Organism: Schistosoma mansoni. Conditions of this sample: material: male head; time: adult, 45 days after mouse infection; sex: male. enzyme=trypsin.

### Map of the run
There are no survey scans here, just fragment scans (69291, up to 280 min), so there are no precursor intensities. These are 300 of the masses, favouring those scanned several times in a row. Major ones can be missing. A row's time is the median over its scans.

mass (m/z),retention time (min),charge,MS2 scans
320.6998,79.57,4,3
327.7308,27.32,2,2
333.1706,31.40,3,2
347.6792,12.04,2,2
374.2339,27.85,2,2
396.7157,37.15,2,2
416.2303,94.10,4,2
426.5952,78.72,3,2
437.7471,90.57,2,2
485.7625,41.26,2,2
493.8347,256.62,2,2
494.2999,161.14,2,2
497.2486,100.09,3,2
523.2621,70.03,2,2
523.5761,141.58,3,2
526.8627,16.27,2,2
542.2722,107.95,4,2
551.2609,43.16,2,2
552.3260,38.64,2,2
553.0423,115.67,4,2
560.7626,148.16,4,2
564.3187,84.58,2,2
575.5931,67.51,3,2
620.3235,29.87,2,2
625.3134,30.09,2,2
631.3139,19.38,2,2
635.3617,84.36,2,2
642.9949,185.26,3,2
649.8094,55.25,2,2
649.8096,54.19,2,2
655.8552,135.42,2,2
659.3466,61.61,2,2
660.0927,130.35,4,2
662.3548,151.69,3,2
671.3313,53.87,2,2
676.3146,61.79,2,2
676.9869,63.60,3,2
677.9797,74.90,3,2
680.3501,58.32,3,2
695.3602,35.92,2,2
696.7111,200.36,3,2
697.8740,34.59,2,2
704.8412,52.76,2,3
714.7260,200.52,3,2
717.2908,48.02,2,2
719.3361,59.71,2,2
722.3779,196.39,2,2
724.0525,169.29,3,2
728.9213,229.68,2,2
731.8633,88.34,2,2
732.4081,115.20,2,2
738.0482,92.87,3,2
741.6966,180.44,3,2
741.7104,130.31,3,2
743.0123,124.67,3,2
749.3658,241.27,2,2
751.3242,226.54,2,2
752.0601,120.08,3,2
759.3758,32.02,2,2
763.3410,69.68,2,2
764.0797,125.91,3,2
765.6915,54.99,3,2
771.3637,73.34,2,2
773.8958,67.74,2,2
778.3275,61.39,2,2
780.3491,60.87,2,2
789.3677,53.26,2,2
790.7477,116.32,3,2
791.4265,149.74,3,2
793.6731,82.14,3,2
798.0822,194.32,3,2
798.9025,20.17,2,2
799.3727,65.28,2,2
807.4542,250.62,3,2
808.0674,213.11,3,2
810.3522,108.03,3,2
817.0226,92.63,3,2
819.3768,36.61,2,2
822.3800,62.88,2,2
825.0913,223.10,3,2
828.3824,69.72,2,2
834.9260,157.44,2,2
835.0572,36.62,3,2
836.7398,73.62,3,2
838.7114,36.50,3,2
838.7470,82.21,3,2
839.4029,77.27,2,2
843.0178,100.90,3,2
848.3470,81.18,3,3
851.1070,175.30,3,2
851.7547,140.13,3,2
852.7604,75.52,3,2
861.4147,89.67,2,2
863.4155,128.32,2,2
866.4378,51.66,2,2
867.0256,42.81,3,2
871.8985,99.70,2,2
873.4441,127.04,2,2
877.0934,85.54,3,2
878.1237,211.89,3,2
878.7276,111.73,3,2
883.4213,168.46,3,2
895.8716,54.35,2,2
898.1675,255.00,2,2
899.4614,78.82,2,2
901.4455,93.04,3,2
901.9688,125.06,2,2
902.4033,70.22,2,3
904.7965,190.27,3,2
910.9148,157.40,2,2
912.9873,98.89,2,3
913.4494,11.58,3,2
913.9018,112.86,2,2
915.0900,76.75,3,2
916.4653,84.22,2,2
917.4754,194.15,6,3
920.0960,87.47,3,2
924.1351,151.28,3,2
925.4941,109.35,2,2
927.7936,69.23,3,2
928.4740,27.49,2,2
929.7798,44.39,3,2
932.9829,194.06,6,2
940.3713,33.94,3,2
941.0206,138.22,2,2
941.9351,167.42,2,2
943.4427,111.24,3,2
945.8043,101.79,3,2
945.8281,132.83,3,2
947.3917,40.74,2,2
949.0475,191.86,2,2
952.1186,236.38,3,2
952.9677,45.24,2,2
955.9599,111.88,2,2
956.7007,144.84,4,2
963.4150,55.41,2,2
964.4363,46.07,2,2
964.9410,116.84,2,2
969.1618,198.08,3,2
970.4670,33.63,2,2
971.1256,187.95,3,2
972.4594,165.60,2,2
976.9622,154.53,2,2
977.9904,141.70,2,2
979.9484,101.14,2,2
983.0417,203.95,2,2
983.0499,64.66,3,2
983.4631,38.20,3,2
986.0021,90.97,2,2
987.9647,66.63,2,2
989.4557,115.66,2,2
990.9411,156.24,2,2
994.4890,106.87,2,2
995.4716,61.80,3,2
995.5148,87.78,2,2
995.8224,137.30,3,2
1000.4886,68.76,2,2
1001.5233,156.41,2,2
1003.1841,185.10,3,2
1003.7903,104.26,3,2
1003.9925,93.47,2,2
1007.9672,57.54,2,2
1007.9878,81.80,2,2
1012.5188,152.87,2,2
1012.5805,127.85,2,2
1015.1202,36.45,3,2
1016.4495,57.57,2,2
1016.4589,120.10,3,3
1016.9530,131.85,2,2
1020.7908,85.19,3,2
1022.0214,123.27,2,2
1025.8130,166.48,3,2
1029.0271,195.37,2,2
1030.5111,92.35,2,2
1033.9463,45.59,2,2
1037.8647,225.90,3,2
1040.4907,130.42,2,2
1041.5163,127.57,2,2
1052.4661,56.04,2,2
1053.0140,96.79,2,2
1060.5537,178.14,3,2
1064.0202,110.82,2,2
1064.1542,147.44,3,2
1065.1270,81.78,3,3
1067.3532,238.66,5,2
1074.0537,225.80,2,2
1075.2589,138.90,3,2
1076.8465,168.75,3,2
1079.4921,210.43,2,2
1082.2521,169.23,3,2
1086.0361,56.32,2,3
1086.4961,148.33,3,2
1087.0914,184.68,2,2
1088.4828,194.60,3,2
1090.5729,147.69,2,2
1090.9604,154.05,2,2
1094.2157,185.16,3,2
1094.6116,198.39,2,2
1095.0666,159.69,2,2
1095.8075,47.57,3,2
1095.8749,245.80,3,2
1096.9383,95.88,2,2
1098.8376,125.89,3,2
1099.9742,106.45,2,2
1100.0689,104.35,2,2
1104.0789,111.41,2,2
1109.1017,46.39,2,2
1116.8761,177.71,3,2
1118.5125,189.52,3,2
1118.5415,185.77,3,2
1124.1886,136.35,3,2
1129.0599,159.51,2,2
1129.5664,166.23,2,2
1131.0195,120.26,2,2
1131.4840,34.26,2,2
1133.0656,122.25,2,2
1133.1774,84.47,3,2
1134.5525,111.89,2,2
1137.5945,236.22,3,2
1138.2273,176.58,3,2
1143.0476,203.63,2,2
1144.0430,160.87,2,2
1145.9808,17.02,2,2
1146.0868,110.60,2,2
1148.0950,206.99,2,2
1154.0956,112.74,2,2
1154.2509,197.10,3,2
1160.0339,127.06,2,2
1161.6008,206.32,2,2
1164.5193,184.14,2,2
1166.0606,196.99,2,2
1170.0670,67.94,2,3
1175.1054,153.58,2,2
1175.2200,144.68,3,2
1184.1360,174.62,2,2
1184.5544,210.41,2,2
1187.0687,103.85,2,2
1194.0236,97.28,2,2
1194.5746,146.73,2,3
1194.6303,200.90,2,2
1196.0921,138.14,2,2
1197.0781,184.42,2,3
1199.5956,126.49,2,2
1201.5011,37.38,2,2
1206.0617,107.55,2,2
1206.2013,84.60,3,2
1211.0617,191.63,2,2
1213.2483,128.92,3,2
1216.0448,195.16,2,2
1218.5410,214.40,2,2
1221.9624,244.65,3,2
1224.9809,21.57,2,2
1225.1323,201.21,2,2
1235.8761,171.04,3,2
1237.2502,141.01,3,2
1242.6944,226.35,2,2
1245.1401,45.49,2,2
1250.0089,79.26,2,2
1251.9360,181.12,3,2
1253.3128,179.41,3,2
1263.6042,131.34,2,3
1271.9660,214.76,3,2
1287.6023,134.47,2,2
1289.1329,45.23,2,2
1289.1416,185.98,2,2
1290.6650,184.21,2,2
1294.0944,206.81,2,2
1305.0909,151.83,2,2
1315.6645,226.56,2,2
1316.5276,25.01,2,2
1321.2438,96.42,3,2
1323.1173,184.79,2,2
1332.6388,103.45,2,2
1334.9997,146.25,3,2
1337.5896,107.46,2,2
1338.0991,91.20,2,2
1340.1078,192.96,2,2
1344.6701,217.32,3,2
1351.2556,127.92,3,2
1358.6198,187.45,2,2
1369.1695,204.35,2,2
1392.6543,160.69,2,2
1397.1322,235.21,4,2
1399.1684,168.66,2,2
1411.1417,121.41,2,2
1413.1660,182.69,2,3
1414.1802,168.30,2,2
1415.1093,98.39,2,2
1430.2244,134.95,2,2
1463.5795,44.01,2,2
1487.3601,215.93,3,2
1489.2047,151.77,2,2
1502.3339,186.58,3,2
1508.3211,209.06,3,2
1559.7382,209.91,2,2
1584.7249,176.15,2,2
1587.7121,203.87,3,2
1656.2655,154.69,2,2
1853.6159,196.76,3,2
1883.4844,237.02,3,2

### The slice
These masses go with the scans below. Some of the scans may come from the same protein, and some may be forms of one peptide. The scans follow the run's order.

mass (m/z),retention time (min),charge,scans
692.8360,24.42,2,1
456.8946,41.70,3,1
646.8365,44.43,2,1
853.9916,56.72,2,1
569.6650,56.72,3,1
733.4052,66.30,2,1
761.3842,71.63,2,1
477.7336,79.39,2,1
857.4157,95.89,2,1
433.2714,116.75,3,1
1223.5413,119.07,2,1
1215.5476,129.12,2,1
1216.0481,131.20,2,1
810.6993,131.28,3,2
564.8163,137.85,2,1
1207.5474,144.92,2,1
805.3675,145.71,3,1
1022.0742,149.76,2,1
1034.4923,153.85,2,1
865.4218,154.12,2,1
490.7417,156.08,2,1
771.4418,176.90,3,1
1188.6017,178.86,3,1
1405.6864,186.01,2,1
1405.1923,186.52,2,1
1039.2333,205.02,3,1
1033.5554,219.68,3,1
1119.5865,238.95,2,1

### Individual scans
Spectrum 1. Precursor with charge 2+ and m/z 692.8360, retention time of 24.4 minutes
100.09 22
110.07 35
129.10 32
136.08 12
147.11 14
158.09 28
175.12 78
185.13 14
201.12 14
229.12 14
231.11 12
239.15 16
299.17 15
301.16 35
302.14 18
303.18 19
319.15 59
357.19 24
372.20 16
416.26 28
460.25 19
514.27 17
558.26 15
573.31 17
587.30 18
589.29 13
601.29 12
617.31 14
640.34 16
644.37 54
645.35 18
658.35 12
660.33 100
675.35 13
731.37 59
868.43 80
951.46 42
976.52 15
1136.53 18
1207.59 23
Suggested sequence: LANAM[Oxidation]HAAELGDR
Conf.: 99%
Could also be: none in contention
From: Retinol dehydrogenase 12 (A0A3Q0KVF6)
Peak annotations:
* 175.12 = y1
* 460.25 = y4
* 589.29 = y5
* 660.33 = y6
* 731.37 = y7
* 868.43 = y8
* 185.13 = b2
* 299.17 = b3
* 158.09 = y1-NH3
* 951.46 = y9-CH4SO
* 110.07 = imm(H)

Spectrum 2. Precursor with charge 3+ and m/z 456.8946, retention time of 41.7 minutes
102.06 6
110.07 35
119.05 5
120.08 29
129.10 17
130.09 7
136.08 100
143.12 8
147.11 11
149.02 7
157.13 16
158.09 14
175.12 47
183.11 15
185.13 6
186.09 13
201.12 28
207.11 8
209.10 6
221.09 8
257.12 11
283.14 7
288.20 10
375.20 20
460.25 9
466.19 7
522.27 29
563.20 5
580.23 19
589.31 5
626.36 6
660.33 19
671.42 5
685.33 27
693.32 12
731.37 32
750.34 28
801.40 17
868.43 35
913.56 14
Compared with scan 1, the neutral mass is about 16.00 Da lighter. The peaks in common include that scan's b2, y1, y4, y6, y7 and y8.
Suggested sequence: LANAMHAAELGDR
Conf.: 99%
Could also be: none in contention
From: Retinol dehydrogenase 12 (A0A3Q0KVF6)
Peak annotations:
* 175.12 = y1
* 460.25 = y4
* 660.33 = y6
* 731.37 = y7
* 868.43 = y8
* 185.13 = b2
* 158.09 = y1-NH3
* 157.13 = a2
* 257.12 = internal ANA
* 102.06 = imm(E)
* 110.07 = imm(H)

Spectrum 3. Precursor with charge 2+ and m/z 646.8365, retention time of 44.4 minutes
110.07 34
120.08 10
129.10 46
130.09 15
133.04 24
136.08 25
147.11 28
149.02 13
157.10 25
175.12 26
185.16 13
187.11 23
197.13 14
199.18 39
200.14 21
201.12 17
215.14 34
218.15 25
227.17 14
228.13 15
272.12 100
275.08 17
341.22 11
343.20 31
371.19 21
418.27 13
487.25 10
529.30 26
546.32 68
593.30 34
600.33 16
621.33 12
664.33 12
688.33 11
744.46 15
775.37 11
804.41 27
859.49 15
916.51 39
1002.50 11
Suggested sequence: IINLSSM[Oxidation]AHYK
Conf.: 90%
Could also be: none in contention
From: Retinol dehydrogenase 12 (A0A3Q0KVF6)
Peak annotations:
* 147.11 = y1
* 227.17 = b2
* 341.22 = b3
* 129.10 = y1-H2O
* 130.09 = y1-NH3
* 775.37 = y7-CH4SO
* 1002.50 = y9-CH4SO
* 199.18 = a2
* 110.07 = imm(H)
* 136.08 = imm(Y)

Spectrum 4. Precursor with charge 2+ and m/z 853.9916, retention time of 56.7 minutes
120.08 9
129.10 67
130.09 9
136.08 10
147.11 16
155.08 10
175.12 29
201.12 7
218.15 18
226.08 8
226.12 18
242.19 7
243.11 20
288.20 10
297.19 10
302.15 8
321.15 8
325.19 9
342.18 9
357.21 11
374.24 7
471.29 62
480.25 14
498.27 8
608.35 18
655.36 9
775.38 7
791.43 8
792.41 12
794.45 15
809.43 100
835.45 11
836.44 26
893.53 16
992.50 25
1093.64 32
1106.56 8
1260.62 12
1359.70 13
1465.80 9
Suggested sequence: LKDSGITVVSVHPGAVK
Conf.: 98%
Could also be: none in contention
From: Retinol dehydrogenase 12 (A0A3Q0KVF6)
Peak annotations:
* 147.11 = y1
* 374.24 = y4
* 471.29 = y5
* 608.35 = y6
* 794.45 = y8
* 893.53 = y9
* 1093.64 = y11
* 1465.80 = y15
* 242.19 = b2
* 357.21 = b3
* 129.10 = y1-H2O
* 130.09 = y1-NH3
* 226.12 = internal PGA
* 325.19 = internal PGAV

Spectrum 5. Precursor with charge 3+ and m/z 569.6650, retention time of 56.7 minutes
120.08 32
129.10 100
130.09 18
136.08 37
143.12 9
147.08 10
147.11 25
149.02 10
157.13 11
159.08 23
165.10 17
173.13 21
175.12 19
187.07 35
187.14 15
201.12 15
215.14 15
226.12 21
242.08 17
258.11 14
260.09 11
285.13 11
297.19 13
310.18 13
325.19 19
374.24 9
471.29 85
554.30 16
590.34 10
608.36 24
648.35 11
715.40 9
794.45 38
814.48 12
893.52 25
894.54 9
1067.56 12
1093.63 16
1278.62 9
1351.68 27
The same neutral mass as scan 4, at another charge and at about the same time. Recurring here: scan 4's y1, y4, y5, y6, y8, y9 and y11.
Suggested sequence: LKDSGITVVSVHPGAVK
Conf.: 99%
Could also be: none in contention
From: Retinol dehydrogenase 12 (A0A3Q0KVF6)
Peak annotations:
* 147.11 = y1
* 374.24 = y4
* 471.29 = y5
* 608.36 = y6
* 794.45 = y8
* 893.52 = y9
* 1093.63 = y11
* 715.40 = b7
* 129.10 = y1-H2O
* 130.09 = y1-NH3
* 226.12 = internal PGA
* 242.08 = internal DSG-H2O
* 260.09 = internal DSG
* 325.19 = internal PGAV

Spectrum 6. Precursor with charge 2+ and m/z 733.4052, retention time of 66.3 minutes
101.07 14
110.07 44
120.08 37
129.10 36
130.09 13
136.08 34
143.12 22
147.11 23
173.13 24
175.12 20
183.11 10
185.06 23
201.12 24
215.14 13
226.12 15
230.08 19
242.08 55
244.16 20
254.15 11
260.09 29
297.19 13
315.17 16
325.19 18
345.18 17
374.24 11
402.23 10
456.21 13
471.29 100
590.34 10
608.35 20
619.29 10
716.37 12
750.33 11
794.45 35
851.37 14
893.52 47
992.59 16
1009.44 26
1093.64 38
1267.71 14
Relative to scan 4, this peptide measures about 241.17 Da lighter. The peaks in common include that scan's y1, y4, y5, y6, y8, y9 and y11.
Suggested sequence: DSGITVVSVHPGAVK
Conf.: 99%
Could also be: none in contention
From: Retinol dehydrogenase 12 (A0A3Q0KVF6)
Peak annotations:
* 147.11 = y1
* 374.24 = y4
* 471.29 = y5
* 608.35 = y6
* 794.45 = y8
* 893.52 = y9
* 992.59 = y10
* 1093.64 = y11
* 260.09 = b3
* 129.10 = y1-H2O
* 130.09 = y1-NH3
* 185.06 = b2-H2O
* 242.08 = b3-H2O
* 456.21 = b5-H2O
* 173.13 = internal TV-CO
* 183.11 = internal TV-H2O
* 201.12 = internal TV
* 215.14 = internal IT
* 226.12 = internal PGA
* 325.19 = internal PGAV
* 110.07 = imm(H)

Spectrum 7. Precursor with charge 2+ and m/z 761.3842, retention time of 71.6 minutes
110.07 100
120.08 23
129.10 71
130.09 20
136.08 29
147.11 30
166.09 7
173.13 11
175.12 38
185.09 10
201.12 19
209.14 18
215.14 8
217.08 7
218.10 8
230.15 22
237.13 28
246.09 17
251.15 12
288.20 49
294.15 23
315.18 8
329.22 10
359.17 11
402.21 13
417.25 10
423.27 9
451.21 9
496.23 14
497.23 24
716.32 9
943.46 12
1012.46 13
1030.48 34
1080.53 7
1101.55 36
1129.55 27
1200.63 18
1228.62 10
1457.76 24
Suggested sequence: TDLDRDINSVVM[Oxidation]K
Conf.: 99%
Could also be: none in contention
From: Retinol dehydrogenase 12 (A0A3Q0KVF6)
Peak annotations:
* 147.11 = y1
* 294.15 = y2
* 217.08 = b2
* 716.32 = b6
* 943.46 = b8
* 1030.48 = b9
* 1129.55 = b10
* 1228.62 = b11
* 129.10 = y1-H2O
* 130.09 = y1-NH3
* 230.15 = y2-CH4SO
* 329.22 = y3-CH4SO
* 1012.46 = b9-H2O
* 1101.55 = a10
* 1200.63 = a11

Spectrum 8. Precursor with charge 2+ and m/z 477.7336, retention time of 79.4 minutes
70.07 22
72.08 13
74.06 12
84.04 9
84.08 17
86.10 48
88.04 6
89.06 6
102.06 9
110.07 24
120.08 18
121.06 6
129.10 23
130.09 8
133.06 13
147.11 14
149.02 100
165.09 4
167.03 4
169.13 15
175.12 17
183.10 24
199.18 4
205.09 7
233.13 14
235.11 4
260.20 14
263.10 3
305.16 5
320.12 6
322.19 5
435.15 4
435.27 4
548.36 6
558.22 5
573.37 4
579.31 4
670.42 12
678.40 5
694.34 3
Suggested sequence: M[Oxidation]IDFGDLK
Conf.: 99%
Could also be: none in contention
From: Elongation factor 1-beta, putative (A0A3Q0KDY8)
Peak annotations:
* 147.11 = y1
* 260.20 = y2
* 579.31 = y5
* 694.34 = y6
* 129.10 = y1-H2O
* 130.09 = y1-NH3
* 233.13 = a2
* 320.12 = internal DFG
* 435.15 = internal DFGD
* 84.08 = imm(K-NH3)
* 86.10 = imm(L/I)
* 88.04 = imm(D)
* 120.08 = imm(F)

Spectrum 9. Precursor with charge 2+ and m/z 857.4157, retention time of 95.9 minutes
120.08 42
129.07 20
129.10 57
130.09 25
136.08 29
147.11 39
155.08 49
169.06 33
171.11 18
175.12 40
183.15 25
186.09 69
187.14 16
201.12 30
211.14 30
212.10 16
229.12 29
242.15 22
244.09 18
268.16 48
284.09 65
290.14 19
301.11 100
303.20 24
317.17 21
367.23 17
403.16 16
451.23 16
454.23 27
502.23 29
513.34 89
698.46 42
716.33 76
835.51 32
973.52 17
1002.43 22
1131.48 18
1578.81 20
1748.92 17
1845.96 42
Suggested sequence: VAILWEGNDPNDTNR
Conf.: 90%
Could also be: none in contention
From: acetate--CoA ligase (G4VI74)
Peak annotations:
* 175.12 = y1
* 716.33 = y6
* 1002.43 = y9
* 1131.48 = y10
* 171.11 = b2

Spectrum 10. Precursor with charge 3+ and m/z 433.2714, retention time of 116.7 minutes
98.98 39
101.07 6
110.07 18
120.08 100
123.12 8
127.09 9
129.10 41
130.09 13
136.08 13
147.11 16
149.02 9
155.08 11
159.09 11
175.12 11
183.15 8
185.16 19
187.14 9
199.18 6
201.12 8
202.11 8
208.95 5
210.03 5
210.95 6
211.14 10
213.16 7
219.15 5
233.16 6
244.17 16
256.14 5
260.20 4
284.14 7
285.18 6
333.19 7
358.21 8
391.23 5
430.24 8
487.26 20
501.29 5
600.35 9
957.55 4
Suggested sequence: LVKPLFLGPWK
Conf.: 99%
Could also be: none in contention
From: Retinol dehydrogenase 12 (A0A3Q0KVF6)
Peak annotations:
* 147.11 = y1
* 333.19 = y2
* 430.24 = y3
* 487.26 = y4
* 600.35 = y5
* 957.55 = y8
* 213.16 = b2
* 129.10 = y1-H2O
* 130.09 = y1-NH3
* 211.14 = b4-NH3++
* 185.16 = a2
* 127.09 = internal GP-CO
* 155.08 = internal GP
* 256.14 = internal PW-CO
* 284.14 = internal PW
* 358.21 = internal PLF
* 120.08 = imm(F)
* 159.09 = imm(W)

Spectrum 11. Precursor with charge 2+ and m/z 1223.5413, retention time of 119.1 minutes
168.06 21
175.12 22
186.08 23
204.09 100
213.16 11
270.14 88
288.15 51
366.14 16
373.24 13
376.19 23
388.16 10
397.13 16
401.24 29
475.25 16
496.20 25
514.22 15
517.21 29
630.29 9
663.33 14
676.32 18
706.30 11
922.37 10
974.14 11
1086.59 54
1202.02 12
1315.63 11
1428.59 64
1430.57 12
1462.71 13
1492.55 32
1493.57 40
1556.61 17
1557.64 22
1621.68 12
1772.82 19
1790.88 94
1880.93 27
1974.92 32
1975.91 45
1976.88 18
Suggested sequence: STVIFDVKPWGDDTDM[Oxidation]AEM[Oxidation]EK
Conf.: 60%
Could also be: none in contention
From: Elongation factor 1-beta, putative (A0A3Q0KDY8), if the peptide is right
Peak annotations:
* 1556.61 = y13
* 288.15 = b3
* 401.24 = b4
* 663.33 = b6
* 706.30 = y6-CH4SO
* 270.14 = b3-H2O
* 373.24 = a4

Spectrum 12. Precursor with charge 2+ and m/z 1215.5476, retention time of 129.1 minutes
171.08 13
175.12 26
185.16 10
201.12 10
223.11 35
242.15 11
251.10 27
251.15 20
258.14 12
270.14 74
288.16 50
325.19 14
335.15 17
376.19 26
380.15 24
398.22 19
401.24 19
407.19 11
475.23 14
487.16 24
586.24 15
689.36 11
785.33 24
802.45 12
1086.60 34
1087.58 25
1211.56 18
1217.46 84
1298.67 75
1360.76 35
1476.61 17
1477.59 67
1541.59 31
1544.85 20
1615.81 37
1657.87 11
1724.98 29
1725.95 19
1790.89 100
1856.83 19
Suggested sequence: STVIFDVKPWGDDTDM[Oxidation]AEMEK
Conf.: 60%
Could also be: none in contention
From: Elongation factor 1-beta, putative (A0A3Q0KDY8), if the peptide is right
Peak annotations:
* 407.19 = y3
* 288.16 = b3
* 401.24 = b4
* 258.14 = y2-H2O
* 171.08 = b2-H2O
* 270.14 = b3-H2O

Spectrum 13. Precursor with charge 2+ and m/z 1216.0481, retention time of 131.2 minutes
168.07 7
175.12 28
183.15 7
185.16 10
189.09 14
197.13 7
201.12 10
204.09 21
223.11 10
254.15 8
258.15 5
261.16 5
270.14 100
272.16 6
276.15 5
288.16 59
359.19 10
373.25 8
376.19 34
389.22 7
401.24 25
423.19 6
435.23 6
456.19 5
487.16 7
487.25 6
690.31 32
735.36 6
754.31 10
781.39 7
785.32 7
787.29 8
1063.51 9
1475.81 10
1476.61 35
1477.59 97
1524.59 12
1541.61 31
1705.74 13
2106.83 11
Suggested sequence: STVIFDVKPWGDDTDMAEM[Oxidation]EK picked at isotope +1
Conf.: 85%
Could also be: STVIFDVKPWGDDTDM[Oxidation]AEMEK picked at isotope +1 (5%)
These differ only in where the modification sits.
From: Elongation factor 1-beta, putative (A0A3Q0KDY8)
Peak annotations for the first candidate:
* 276.15 = y2
* 423.19 = y3
* 754.31 = y6
* 189.09 = b2
* 288.16 = b3
* 401.24 = b4
* 258.15 = y2-H2O
* 359.19 = y3-CH4SO
* 690.31 = y6-CH4SO
* 270.14 = b3-H2O
* 373.25 = a4
* 376.19 = internal IFD
* 456.19 = internal PWGD

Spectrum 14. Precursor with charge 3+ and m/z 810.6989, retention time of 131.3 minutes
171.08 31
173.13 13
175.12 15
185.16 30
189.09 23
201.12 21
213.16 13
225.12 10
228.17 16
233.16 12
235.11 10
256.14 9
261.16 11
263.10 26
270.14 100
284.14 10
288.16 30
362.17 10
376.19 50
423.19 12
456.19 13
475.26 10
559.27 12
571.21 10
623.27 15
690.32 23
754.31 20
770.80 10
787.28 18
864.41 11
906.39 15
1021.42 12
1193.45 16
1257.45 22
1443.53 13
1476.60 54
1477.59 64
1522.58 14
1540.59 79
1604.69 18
Suggested sequence: STVIFDVKPWGDDTDMAEM[Oxidation]EK
Conf.: 90%
Could also be: none in contention
From: Elongation factor 1-beta, putative (A0A3Q0KDY8)
Peak annotations:
* 423.19 = y3
* 623.27 = y5
* 754.31 = y6
* 1257.45 = y11
* 1443.53 = y12
* 1540.59 = y13
* 770.80 = y13++
* 189.09 = b2
* 288.16 = b3
* 559.27 = y5-CH4SO
* 906.39 = y8-CH4SO
* 1476.60 = y13-CH4SO
* 1522.58 = y13-H2O
* 1604.69 = y14-CH4SO
* 171.08 = b2-H2O
* 270.14 = b3-H2O
* 173.13 = internal TV-CO
* 185.16 = internal VI-CO
* 201.12 = internal TV
* 213.16 = internal VI
* 228.17 = internal VK
* 233.16 = internal IF-CO
* 235.11 = internal FD-CO
* 256.14 = internal PW-CO
* 261.16 = internal IF
* 263.10 = internal FD
* 284.14 = internal PW
* 362.17 = internal FDV
* 376.19 = internal IFD
* 456.19 = internal PWGD
* 475.26 = internal VIFD
* 571.21 = internal PWGDD
* 1477.59 = y13-CH4SO isotope

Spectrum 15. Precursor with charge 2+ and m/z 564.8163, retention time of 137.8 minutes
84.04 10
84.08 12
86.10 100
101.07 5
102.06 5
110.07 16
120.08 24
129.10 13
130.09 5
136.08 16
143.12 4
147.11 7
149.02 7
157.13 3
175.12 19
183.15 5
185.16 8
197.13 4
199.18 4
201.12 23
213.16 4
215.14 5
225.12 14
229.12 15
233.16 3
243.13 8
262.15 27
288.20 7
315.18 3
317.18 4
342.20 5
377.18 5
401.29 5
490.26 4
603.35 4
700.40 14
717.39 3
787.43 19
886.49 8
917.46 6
Suggested sequence: [Acetyl]-SIVSPSDLIR
Conf.: 99%
Could also be: none in contention
From: acetate--CoA ligase (G4VI74)
Peak annotations:
* 175.12 = y1
* 288.20 = y2
* 401.29 = y3
* 603.35 = y5
* 700.40 = y6
* 787.43 = y7
* 886.49 = y8
* 243.13 = b2
* 342.20 = b3
* 225.12 = b2-H2O
* 102.06 = a1
* 215.14 = a2
* 185.16 = internal IV-CO
* 201.12 = internal DL-CO
* 213.16 = internal IV
* 229.12 = internal DL
* 86.10 = imm(L/I)

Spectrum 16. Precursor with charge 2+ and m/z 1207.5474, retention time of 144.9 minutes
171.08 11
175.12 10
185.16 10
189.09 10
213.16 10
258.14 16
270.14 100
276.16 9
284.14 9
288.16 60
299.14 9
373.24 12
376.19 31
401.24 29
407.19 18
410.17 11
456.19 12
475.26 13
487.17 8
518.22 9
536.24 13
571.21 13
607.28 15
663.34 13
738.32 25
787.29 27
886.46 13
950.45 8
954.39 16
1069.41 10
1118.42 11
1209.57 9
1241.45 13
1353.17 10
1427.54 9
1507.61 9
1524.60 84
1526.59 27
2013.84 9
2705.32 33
Relative to scan 14, the neutral mass is about 15.99 Da lighter. Recurring here: that scan's b2 and b3. Shifted by that mass: scan 14's y3 to 407.19, y5 to 607.28, y6 to 738.32, y11 to 1241.45, y12 to 1427.54.
Suggested sequence: STVIFDVKPWGDDTDMAEMEK
Conf.: 99%
Could also be: none in contention
From: Elongation factor 1-beta, putative (A0A3Q0KDY8)
Peak annotations:
* 276.16 = y2
* 407.19 = y3
* 536.24 = y4
* 607.28 = y5
* 738.32 = y6
* 954.39 = y8
* 1069.41 = y9
* 1241.45 = y11
* 1427.54 = y12
* 1524.60 = y13
* 2013.84 = y17
* 189.09 = b2
* 288.16 = b3
* 401.24 = b4
* 663.34 = b6
* 258.14 = y2-H2O
* 518.22 = y4-H2O
* 171.08 = b2-H2O
* 270.14 = b3-H2O
* 373.24 = a4
* 185.16 = internal VI-CO
* 213.16 = internal VI
* 284.14 = internal PW
* 376.19 = internal IFD
* 456.19 = internal PWGD
* 475.26 = internal VIFD
* 571.21 = internal PWGDD

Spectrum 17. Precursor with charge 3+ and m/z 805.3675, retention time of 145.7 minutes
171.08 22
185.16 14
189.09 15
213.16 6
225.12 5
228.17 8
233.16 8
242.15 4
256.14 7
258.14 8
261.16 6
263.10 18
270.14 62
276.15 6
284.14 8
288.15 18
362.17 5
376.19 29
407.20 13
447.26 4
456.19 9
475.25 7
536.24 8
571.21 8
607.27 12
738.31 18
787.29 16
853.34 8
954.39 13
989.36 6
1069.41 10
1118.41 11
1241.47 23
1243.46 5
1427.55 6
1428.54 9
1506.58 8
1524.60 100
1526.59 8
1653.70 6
The same neutral mass as scan 16, at another charge. Recurring here: scan 16's y4, y5, y6, y8, y9, y11, y12 and y13.
Suggested sequence: STVIFDVKPWGDDTDMAEMEK
Conf.: 99%
Could also be: none in contention
From: Elongation factor 1-beta, putative (A0A3Q0KDY8)
Peak annotations:
* 276.15 = y2
* 407.20 = y3
* 536.24 = y4
* 607.27 = y5
* 738.31 = y6
* 853.34 = y7
* 954.39 = y8
* 1069.41 = y9
* 1241.47 = y11
* 1427.55 = y12
* 1524.60 = y13
* 189.09 = b2
* 288.15 = b3
* 258.14 = y2-H2O
* 1506.58 = y13-H2O
* 171.08 = b2-H2O
* 270.14 = b3-H2O
* 185.16 = internal VI-CO
* 213.16 = internal VI
* 228.17 = internal VK
* 233.16 = internal IF-CO
* 256.14 = internal PW-CO
* 261.16 = internal IF
* 263.10 = internal FD
* 284.14 = internal PW
* 362.17 = internal FDV
* 376.19 = internal IFD
* 456.19 = internal PWGD
* 475.25 = internal VIFD
* 571.21 = internal PWGDD
* 1428.54 = y12 isotope

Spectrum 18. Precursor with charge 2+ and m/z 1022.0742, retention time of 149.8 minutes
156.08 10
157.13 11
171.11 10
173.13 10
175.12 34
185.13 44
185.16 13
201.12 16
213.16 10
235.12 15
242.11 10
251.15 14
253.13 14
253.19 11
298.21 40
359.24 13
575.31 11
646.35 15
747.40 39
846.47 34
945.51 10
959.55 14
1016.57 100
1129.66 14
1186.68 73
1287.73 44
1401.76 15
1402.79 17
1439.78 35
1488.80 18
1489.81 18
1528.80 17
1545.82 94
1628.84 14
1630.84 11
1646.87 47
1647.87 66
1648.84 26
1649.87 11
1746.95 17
Suggested sequence: LAIVTGSNTGIGLVTASELAR
Conf.: 99%
Could also be: none in contention
From: Retinol dehydrogenase 12 (A0A3Q0KVF6)
Peak annotations:
* 175.12 = y1
* 359.24 = y3
* 575.31 = y5
* 646.35 = y6
* 747.40 = y7
* 846.47 = y8
* 959.55 = y9
* 1016.57 = y10
* 1129.66 = y11
* 1186.68 = y12
* 1287.73 = y13
* 1401.76 = y14
* 1488.80 = y15
* 1545.82 = y16
* 1646.87 = y17
* 185.13 = b2
* 298.21 = b3
* 1528.80 = y16-NH3
* 1628.84 = y17-H2O
* 157.13 = a2
* 171.11 = internal GI
* 173.13 = internal VT-CO
* 185.16 = internal IV-CO
* 201.12 = internal VT
* 213.16 = internal IV
* 1489.81 = y15 isotope
* 1647.87 = y17 isotope

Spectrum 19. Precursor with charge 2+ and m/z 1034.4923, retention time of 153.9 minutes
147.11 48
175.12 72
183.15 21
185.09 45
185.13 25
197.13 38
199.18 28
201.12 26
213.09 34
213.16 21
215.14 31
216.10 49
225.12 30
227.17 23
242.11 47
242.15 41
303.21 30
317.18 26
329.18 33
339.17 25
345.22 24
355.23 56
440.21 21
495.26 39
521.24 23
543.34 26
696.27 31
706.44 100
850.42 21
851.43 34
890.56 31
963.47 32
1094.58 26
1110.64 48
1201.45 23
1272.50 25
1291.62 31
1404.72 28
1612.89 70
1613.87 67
Suggested sequence: LIQLQSIASTAMDMC[Carbamidomethyl]EEK
Conf.: 90%
Could also be: none in contention
From: acetate--CoA ligase (G4VI74)
Peak annotations:
* 147.11 = y1
* 696.27 = y5
* 1201.45 = y10
* 227.17 = b2
* 355.23 = b3
* 199.18 = a2

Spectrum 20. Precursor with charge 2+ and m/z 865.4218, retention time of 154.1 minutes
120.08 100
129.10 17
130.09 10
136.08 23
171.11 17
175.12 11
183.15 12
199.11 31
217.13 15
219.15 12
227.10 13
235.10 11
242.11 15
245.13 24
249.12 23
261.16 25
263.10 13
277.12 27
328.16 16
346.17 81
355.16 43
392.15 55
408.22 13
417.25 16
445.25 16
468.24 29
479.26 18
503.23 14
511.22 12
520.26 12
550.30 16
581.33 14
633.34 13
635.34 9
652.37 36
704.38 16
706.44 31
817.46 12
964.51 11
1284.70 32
Suggested sequence: FEDFVQSVDIAAFNK
Conf.: 99%
Could also be: none in contention
From: Elongation factor 1-beta, putative (A0A3Q0KDY8)
Peak annotations:
* 261.16 = y2
* 408.22 = y3
* 479.26 = y4
* 550.30 = y5
* 964.51 = y9
* 277.12 = b2
* 392.15 = b3
* 129.10 = y1-H2O
* 130.09 = y1-NH3
* 249.12 = a2
* 120.08 = imm(F)
Probable second peptide in the scan: TPFVPEQILAIQMNK (2+), giving b2 199.11, b3 346.17, y4 520.26, y5 633.34, y6 704.38, y7 817.46, y11 1284.70

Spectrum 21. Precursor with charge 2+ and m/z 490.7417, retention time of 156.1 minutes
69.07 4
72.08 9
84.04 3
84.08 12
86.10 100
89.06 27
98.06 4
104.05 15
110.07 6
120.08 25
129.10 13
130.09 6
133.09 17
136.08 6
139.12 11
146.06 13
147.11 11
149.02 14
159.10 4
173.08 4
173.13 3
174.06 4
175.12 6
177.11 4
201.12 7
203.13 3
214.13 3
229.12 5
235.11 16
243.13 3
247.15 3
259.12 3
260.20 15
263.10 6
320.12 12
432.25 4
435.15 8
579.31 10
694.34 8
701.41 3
Relative to scan 8, the neutral mass is about 26.02 Da heavier. Recurring here: that scan's y1, y2, y5 and y6.
Suggested sequence: [Acetyl]-MIDFGDLK
Conf.: 99%
Could also be: none in contention
From: Elongation factor 1-beta, putative (A0A3Q0KDY8)
Peak annotations:
* 147.11 = y1
* 260.20 = y2
* 432.25 = y4
* 579.31 = y5
* 694.34 = y6
* 174.06 = b1
* 129.10 = y1-H2O
* 130.09 = y1-NH3
* 146.06 = a1
* 201.12 = internal ID-CO
* 229.12 = internal ID
* 235.11 = internal DF-CO
* 263.10 = internal DF
* 320.12 = internal DFG
* 435.15 = internal DFGD
* 84.08 = imm(K-NH3)
* 86.10 = imm(L/I)
* 104.05 = imm(M)
* 120.08 = imm(F)

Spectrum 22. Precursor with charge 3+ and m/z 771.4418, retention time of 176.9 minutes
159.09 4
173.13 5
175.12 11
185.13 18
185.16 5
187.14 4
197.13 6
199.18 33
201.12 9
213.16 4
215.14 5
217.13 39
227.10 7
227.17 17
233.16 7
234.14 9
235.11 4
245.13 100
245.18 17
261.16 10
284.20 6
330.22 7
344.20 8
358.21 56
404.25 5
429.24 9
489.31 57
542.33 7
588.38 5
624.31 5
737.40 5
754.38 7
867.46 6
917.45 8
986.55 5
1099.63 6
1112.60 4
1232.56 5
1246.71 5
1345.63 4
Suggested sequence: IIVTYPELHFLINNAGLAVSK
Conf.: 90%
Could also be: none in contention
From: Retinol dehydrogenase 12 (A0A3Q0KVF6)
Peak annotations:
* 234.14 = y2
* 404.25 = y4
* 986.55 = y10
* 1099.63 = y11
* 1246.71 = y12
* 227.17 = b2
* 199.18 = a2

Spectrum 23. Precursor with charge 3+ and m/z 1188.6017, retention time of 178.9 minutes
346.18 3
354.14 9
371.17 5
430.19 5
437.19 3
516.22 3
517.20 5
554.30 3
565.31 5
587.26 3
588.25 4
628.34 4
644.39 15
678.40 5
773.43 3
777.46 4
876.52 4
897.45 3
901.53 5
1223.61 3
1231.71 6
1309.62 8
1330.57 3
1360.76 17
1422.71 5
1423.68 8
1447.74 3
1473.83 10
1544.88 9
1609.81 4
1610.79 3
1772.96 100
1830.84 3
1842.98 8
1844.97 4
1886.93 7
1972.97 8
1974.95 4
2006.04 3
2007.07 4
Suggested sequence: GAQTTLYTVLSDNLISGGYYSNC[Carbamidomethyl]ALKEPSTIVK
Conf.: 60%
Could also be: none in contention
From: Retinol dehydrogenase 12 (A0A3Q0KVF6), if the peptide is right
Peak annotations:
* 644.39 = y6
* 773.43 = y7
* 901.53 = y8
* 1609.81 = y14
* 1886.93 = y17
* 554.30 = b6-H2O
Probable second peptide in the scan: QNQYAPMAIEQQVVVIYAGVR (2+), giving b3 371.17, y5 565.31, y7 777.46, y8 876.52, y11 1231.71, y12 1360.76, y13 1473.83, y14 1544.88, y16 1772.96, y18 2007.07

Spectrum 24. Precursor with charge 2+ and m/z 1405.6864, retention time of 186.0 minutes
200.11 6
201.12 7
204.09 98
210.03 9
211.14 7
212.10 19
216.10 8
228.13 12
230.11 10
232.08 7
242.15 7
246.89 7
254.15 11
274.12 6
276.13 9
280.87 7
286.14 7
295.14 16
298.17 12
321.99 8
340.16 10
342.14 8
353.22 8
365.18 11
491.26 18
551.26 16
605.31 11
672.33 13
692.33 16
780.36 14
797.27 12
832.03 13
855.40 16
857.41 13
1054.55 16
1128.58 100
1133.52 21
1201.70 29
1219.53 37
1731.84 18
Suggested sequence: GAQTTLYTVLSDNLISGGYYSNC[Carbamidomethyl]ALK picked at isotope +1
Conf.: 45%
Could also be: GAQTTLYTVLSDN[Deamidated]LISGGYYSNC[Carbamidomethyl]ALK (10%)
The extra dalton could be deamidation or an isotope peak.
From: Retinol dehydrogenase 12 (A0A3Q0KVF6), if the peptide is right
Peak annotations for the first candidate:
* 491.26 = y4
* 605.31 = y5
* 692.33 = y6
* 855.40 = y7
* 1219.53 = y11
* 780.36 = y14++
* 340.16 = b4-H2O

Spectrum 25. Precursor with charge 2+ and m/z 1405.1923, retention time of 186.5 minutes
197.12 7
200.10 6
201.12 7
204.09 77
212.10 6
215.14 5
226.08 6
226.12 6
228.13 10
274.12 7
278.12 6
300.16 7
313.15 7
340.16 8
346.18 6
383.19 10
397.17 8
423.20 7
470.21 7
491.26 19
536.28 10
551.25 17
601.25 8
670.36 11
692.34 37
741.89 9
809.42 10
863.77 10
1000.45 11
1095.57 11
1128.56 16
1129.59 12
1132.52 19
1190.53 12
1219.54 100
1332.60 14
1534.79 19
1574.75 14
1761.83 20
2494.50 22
Suggested sequence: GAQTTLYTVLSDNLISGGYYSNC[Carbamidomethyl]ALK
Conf.: 60%
Could also be: none in contention
From: Retinol dehydrogenase 12 (A0A3Q0KVF6), if the peptide is right
Peak annotations:
* 491.26 = y4
* 692.34 = y6
* 1132.52 = y10
* 1219.54 = y11
* 1332.60 = y12
* 1761.83 = y16
* 1000.45 = y8-H2O
* 340.16 = b4-H2O
* 278.12 = internal GGY

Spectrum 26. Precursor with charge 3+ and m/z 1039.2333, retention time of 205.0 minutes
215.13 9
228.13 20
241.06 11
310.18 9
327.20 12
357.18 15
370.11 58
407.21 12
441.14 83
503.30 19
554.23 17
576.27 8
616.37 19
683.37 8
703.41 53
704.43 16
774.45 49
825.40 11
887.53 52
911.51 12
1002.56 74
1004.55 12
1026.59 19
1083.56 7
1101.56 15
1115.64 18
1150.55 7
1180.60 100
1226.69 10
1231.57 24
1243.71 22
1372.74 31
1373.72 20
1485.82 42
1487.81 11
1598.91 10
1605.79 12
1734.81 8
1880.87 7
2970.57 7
Suggested sequence: QVVSSLSPIYSDQLIIEQLDLASLQSIR
Conf.: 99%
Could also be: none in contention
From: Retinol dehydrogenase 12 (A0A3Q0KVF6)
Peak annotations:
* 503.30 = y4
* 616.37 = y5
* 703.41 = y6
* 774.45 = y7
* 887.53 = y8
* 1002.56 = y9
* 1115.64 = y10
* 1243.71 = y11
* 1372.74 = y12
* 1485.82 = y13
* 1598.91 = y14
* 228.13 = b2
* 327.20 = b3
* 2970.57 = y27-NH3
* 310.18 = b3-NH3
* 683.37 = b7-H2O
* 357.18 = internal DQL
* 576.27 = internal PIYSD

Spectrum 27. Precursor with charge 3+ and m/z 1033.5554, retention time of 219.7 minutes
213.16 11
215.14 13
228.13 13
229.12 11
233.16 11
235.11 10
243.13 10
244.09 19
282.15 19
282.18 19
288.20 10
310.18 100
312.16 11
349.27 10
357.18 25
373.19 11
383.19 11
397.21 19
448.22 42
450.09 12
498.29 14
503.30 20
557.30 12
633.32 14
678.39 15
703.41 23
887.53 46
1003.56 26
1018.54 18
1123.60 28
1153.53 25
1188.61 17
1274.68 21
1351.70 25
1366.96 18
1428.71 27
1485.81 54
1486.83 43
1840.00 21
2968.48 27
Compared with scan 26, this peptide measures about 17.03 Da lighter. Recurring here: that scan's y4, y6 and y8. Moved by the same mass: scan 26's b3 to 310.18.
Suggested sequence: [Gln->pyro-Glu]-QVVSSLSPIYSDQLIIEQLDLASLQSIR
Conf.: 90%
Could also be: none in contention
From: Retinol dehydrogenase 12 (A0A3Q0KVF6)
Peak annotations:
* 288.20 = y2
* 503.30 = y4
* 703.41 = y6
* 887.53 = y8
* 310.18 = b3
* 397.21 = b4
* 282.18 = a3
* 357.18 = internal DQL

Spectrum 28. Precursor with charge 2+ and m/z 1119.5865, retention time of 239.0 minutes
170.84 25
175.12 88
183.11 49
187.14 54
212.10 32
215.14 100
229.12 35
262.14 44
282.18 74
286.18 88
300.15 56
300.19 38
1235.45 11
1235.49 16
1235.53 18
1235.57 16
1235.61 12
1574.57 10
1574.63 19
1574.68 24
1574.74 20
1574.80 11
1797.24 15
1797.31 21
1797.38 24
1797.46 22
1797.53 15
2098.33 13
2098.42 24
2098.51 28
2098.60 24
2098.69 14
Suggested sequence: unassigned

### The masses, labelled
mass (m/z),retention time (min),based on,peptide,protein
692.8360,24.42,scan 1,LANAM[Oxidation]HAAELGDR,Retinol dehydrogenase 12 (A0A3Q0KVF6)
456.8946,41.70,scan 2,LANAMHAAELGDR,Retinol dehydrogenase 12 (A0A3Q0KVF6)
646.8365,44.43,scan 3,IINLSSM[Oxidation]AHYK,Retinol dehydrogenase 12 (A0A3Q0KVF6)
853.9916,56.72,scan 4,LKDSGITVVSVHPGAVK,Retinol dehydrogenase 12 (A0A3Q0KVF6)
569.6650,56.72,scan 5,LKDSGITVVSVHPGAVK,Retinol dehydrogenase 12 (A0A3Q0KVF6)
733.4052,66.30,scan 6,DSGITVVSVHPGAVK,Retinol dehydrogenase 12 (A0A3Q0KVF6)
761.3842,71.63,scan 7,TDLDRDINSVVM[Oxidation]K,Retinol dehydrogenase 12 (A0A3Q0KVF6)
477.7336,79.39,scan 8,M[Oxidation]IDFGDLK,"Elongation factor 1-beta, putative (A0A3Q0KDY8)"
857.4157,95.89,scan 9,VAILWEGNDPNDTNR,acetate--CoA ligase (G4VI74)
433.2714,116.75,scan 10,LVKPLFLGPWK,Retinol dehydrogenase 12 (A0A3Q0KVF6)
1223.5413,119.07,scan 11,STVIFDVKPWGDDTDM[Oxidation]AEM[Oxidation]EK (uncertain),"Elongation factor 1-beta, putative (A0A3Q0KDY8), if the peptide is right"
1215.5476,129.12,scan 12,STVIFDVKPWGDDTDM[Oxidation]AEMEK (uncertain),"Elongation factor 1-beta, putative (A0A3Q0KDY8), if the peptide is right"
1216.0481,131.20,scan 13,STVIFDVKPWGDDTDMAEM[Oxidation]EK picked at isotope +1 (site uncertain),"Elongation factor 1-beta, putative (A0A3Q0KDY8)"
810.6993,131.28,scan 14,STVIFDVKPWGDDTDMAEM[Oxidation]EK,"Elongation factor 1-beta, putative (A0A3Q0KDY8)"
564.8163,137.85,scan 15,[Acetyl]-SIVSPSDLIR,acetate--CoA ligase (G4VI74)
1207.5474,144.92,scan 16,STVIFDVKPWGDDTDMAEMEK,"Elongation factor 1-beta, putative (A0A3Q0KDY8)"
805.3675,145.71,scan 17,STVIFDVKPWGDDTDMAEMEK,"Elongation factor 1-beta, putative (A0A3Q0KDY8)"
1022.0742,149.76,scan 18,LAIVTGSNTGIGLVTASELAR,Retinol dehydrogenase 12 (A0A3Q0KVF6)
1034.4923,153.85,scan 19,LIQLQSIASTAMDMC[Carbamidomethyl]EEK,acetate--CoA ligase (G4VI74)
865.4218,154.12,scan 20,FEDFVQSVDIAAFNK,"Elongation factor 1-beta, putative (A0A3Q0KDY8)"
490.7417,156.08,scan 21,[Acetyl]-MIDFGDLK,"Elongation factor 1-beta, putative (A0A3Q0KDY8)"
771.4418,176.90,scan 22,IIVTYPELHFLINNAGLAVSK,Retinol dehydrogenase 12 (A0A3Q0KVF6)
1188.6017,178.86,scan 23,GAQTTLYTVLSDNLISGGYYSNC[Carbamidomethyl]ALKEPSTIVK (uncertain),"Retinol dehydrogenase 12 (A0A3Q0KVF6), if the peptide is right"
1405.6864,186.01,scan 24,GAQTTLYTVLSDNLISGGYYSNC[Carbamidomethyl]ALK picked at isotope +1 (only a guess),"Retinol dehydrogenase 12 (A0A3Q0KVF6), if the peptide is right"
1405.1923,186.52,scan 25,GAQTTLYTVLSDNLISGGYYSNC[Carbamidomethyl]ALK (uncertain),"Retinol dehydrogenase 12 (A0A3Q0KVF6), if the peptide is right"
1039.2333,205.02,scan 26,QVVSSLSPIYSDQLIIEQLDLASLQSIR,Retinol dehydrogenase 12 (A0A3Q0KVF6)
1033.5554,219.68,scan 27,[Gln->pyro-Glu]-QVVSSLSPIYSDQLIIEQLDLASLQSIR,Retinol dehydrogenase 12 (A0A3Q0KVF6)
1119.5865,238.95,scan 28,unknown,-

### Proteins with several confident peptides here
- Scans 1, 2, 3, 4, 5, 6, 7, 10, 18, 22, 26 and 27: 9 peptides of Retinol dehydrogenase 12 (A0A3Q0KVF6). These scans cover residues 22-42, 84-111, 117-137, 175-185, 211-253 and 258-268 of its 323 residues. Scans 23, 24 and 25 may belong here too.
- Scans 8, 13, 14, 16, 17, 20 and 21: 3 peptides of Elongation factor 1-beta, putative (A0A3Q0KDY8). These scans cover residues 1-8, 129-149 and 199-213 of its 214 residues. Scans 11 and 12 may belong here too.
- Scans 9, 15 and 19: 3 peptides of acetate--CoA ligase (G4VI74). These scans cover residues 2-11, 96-110 and 198-215 of its 701 residues.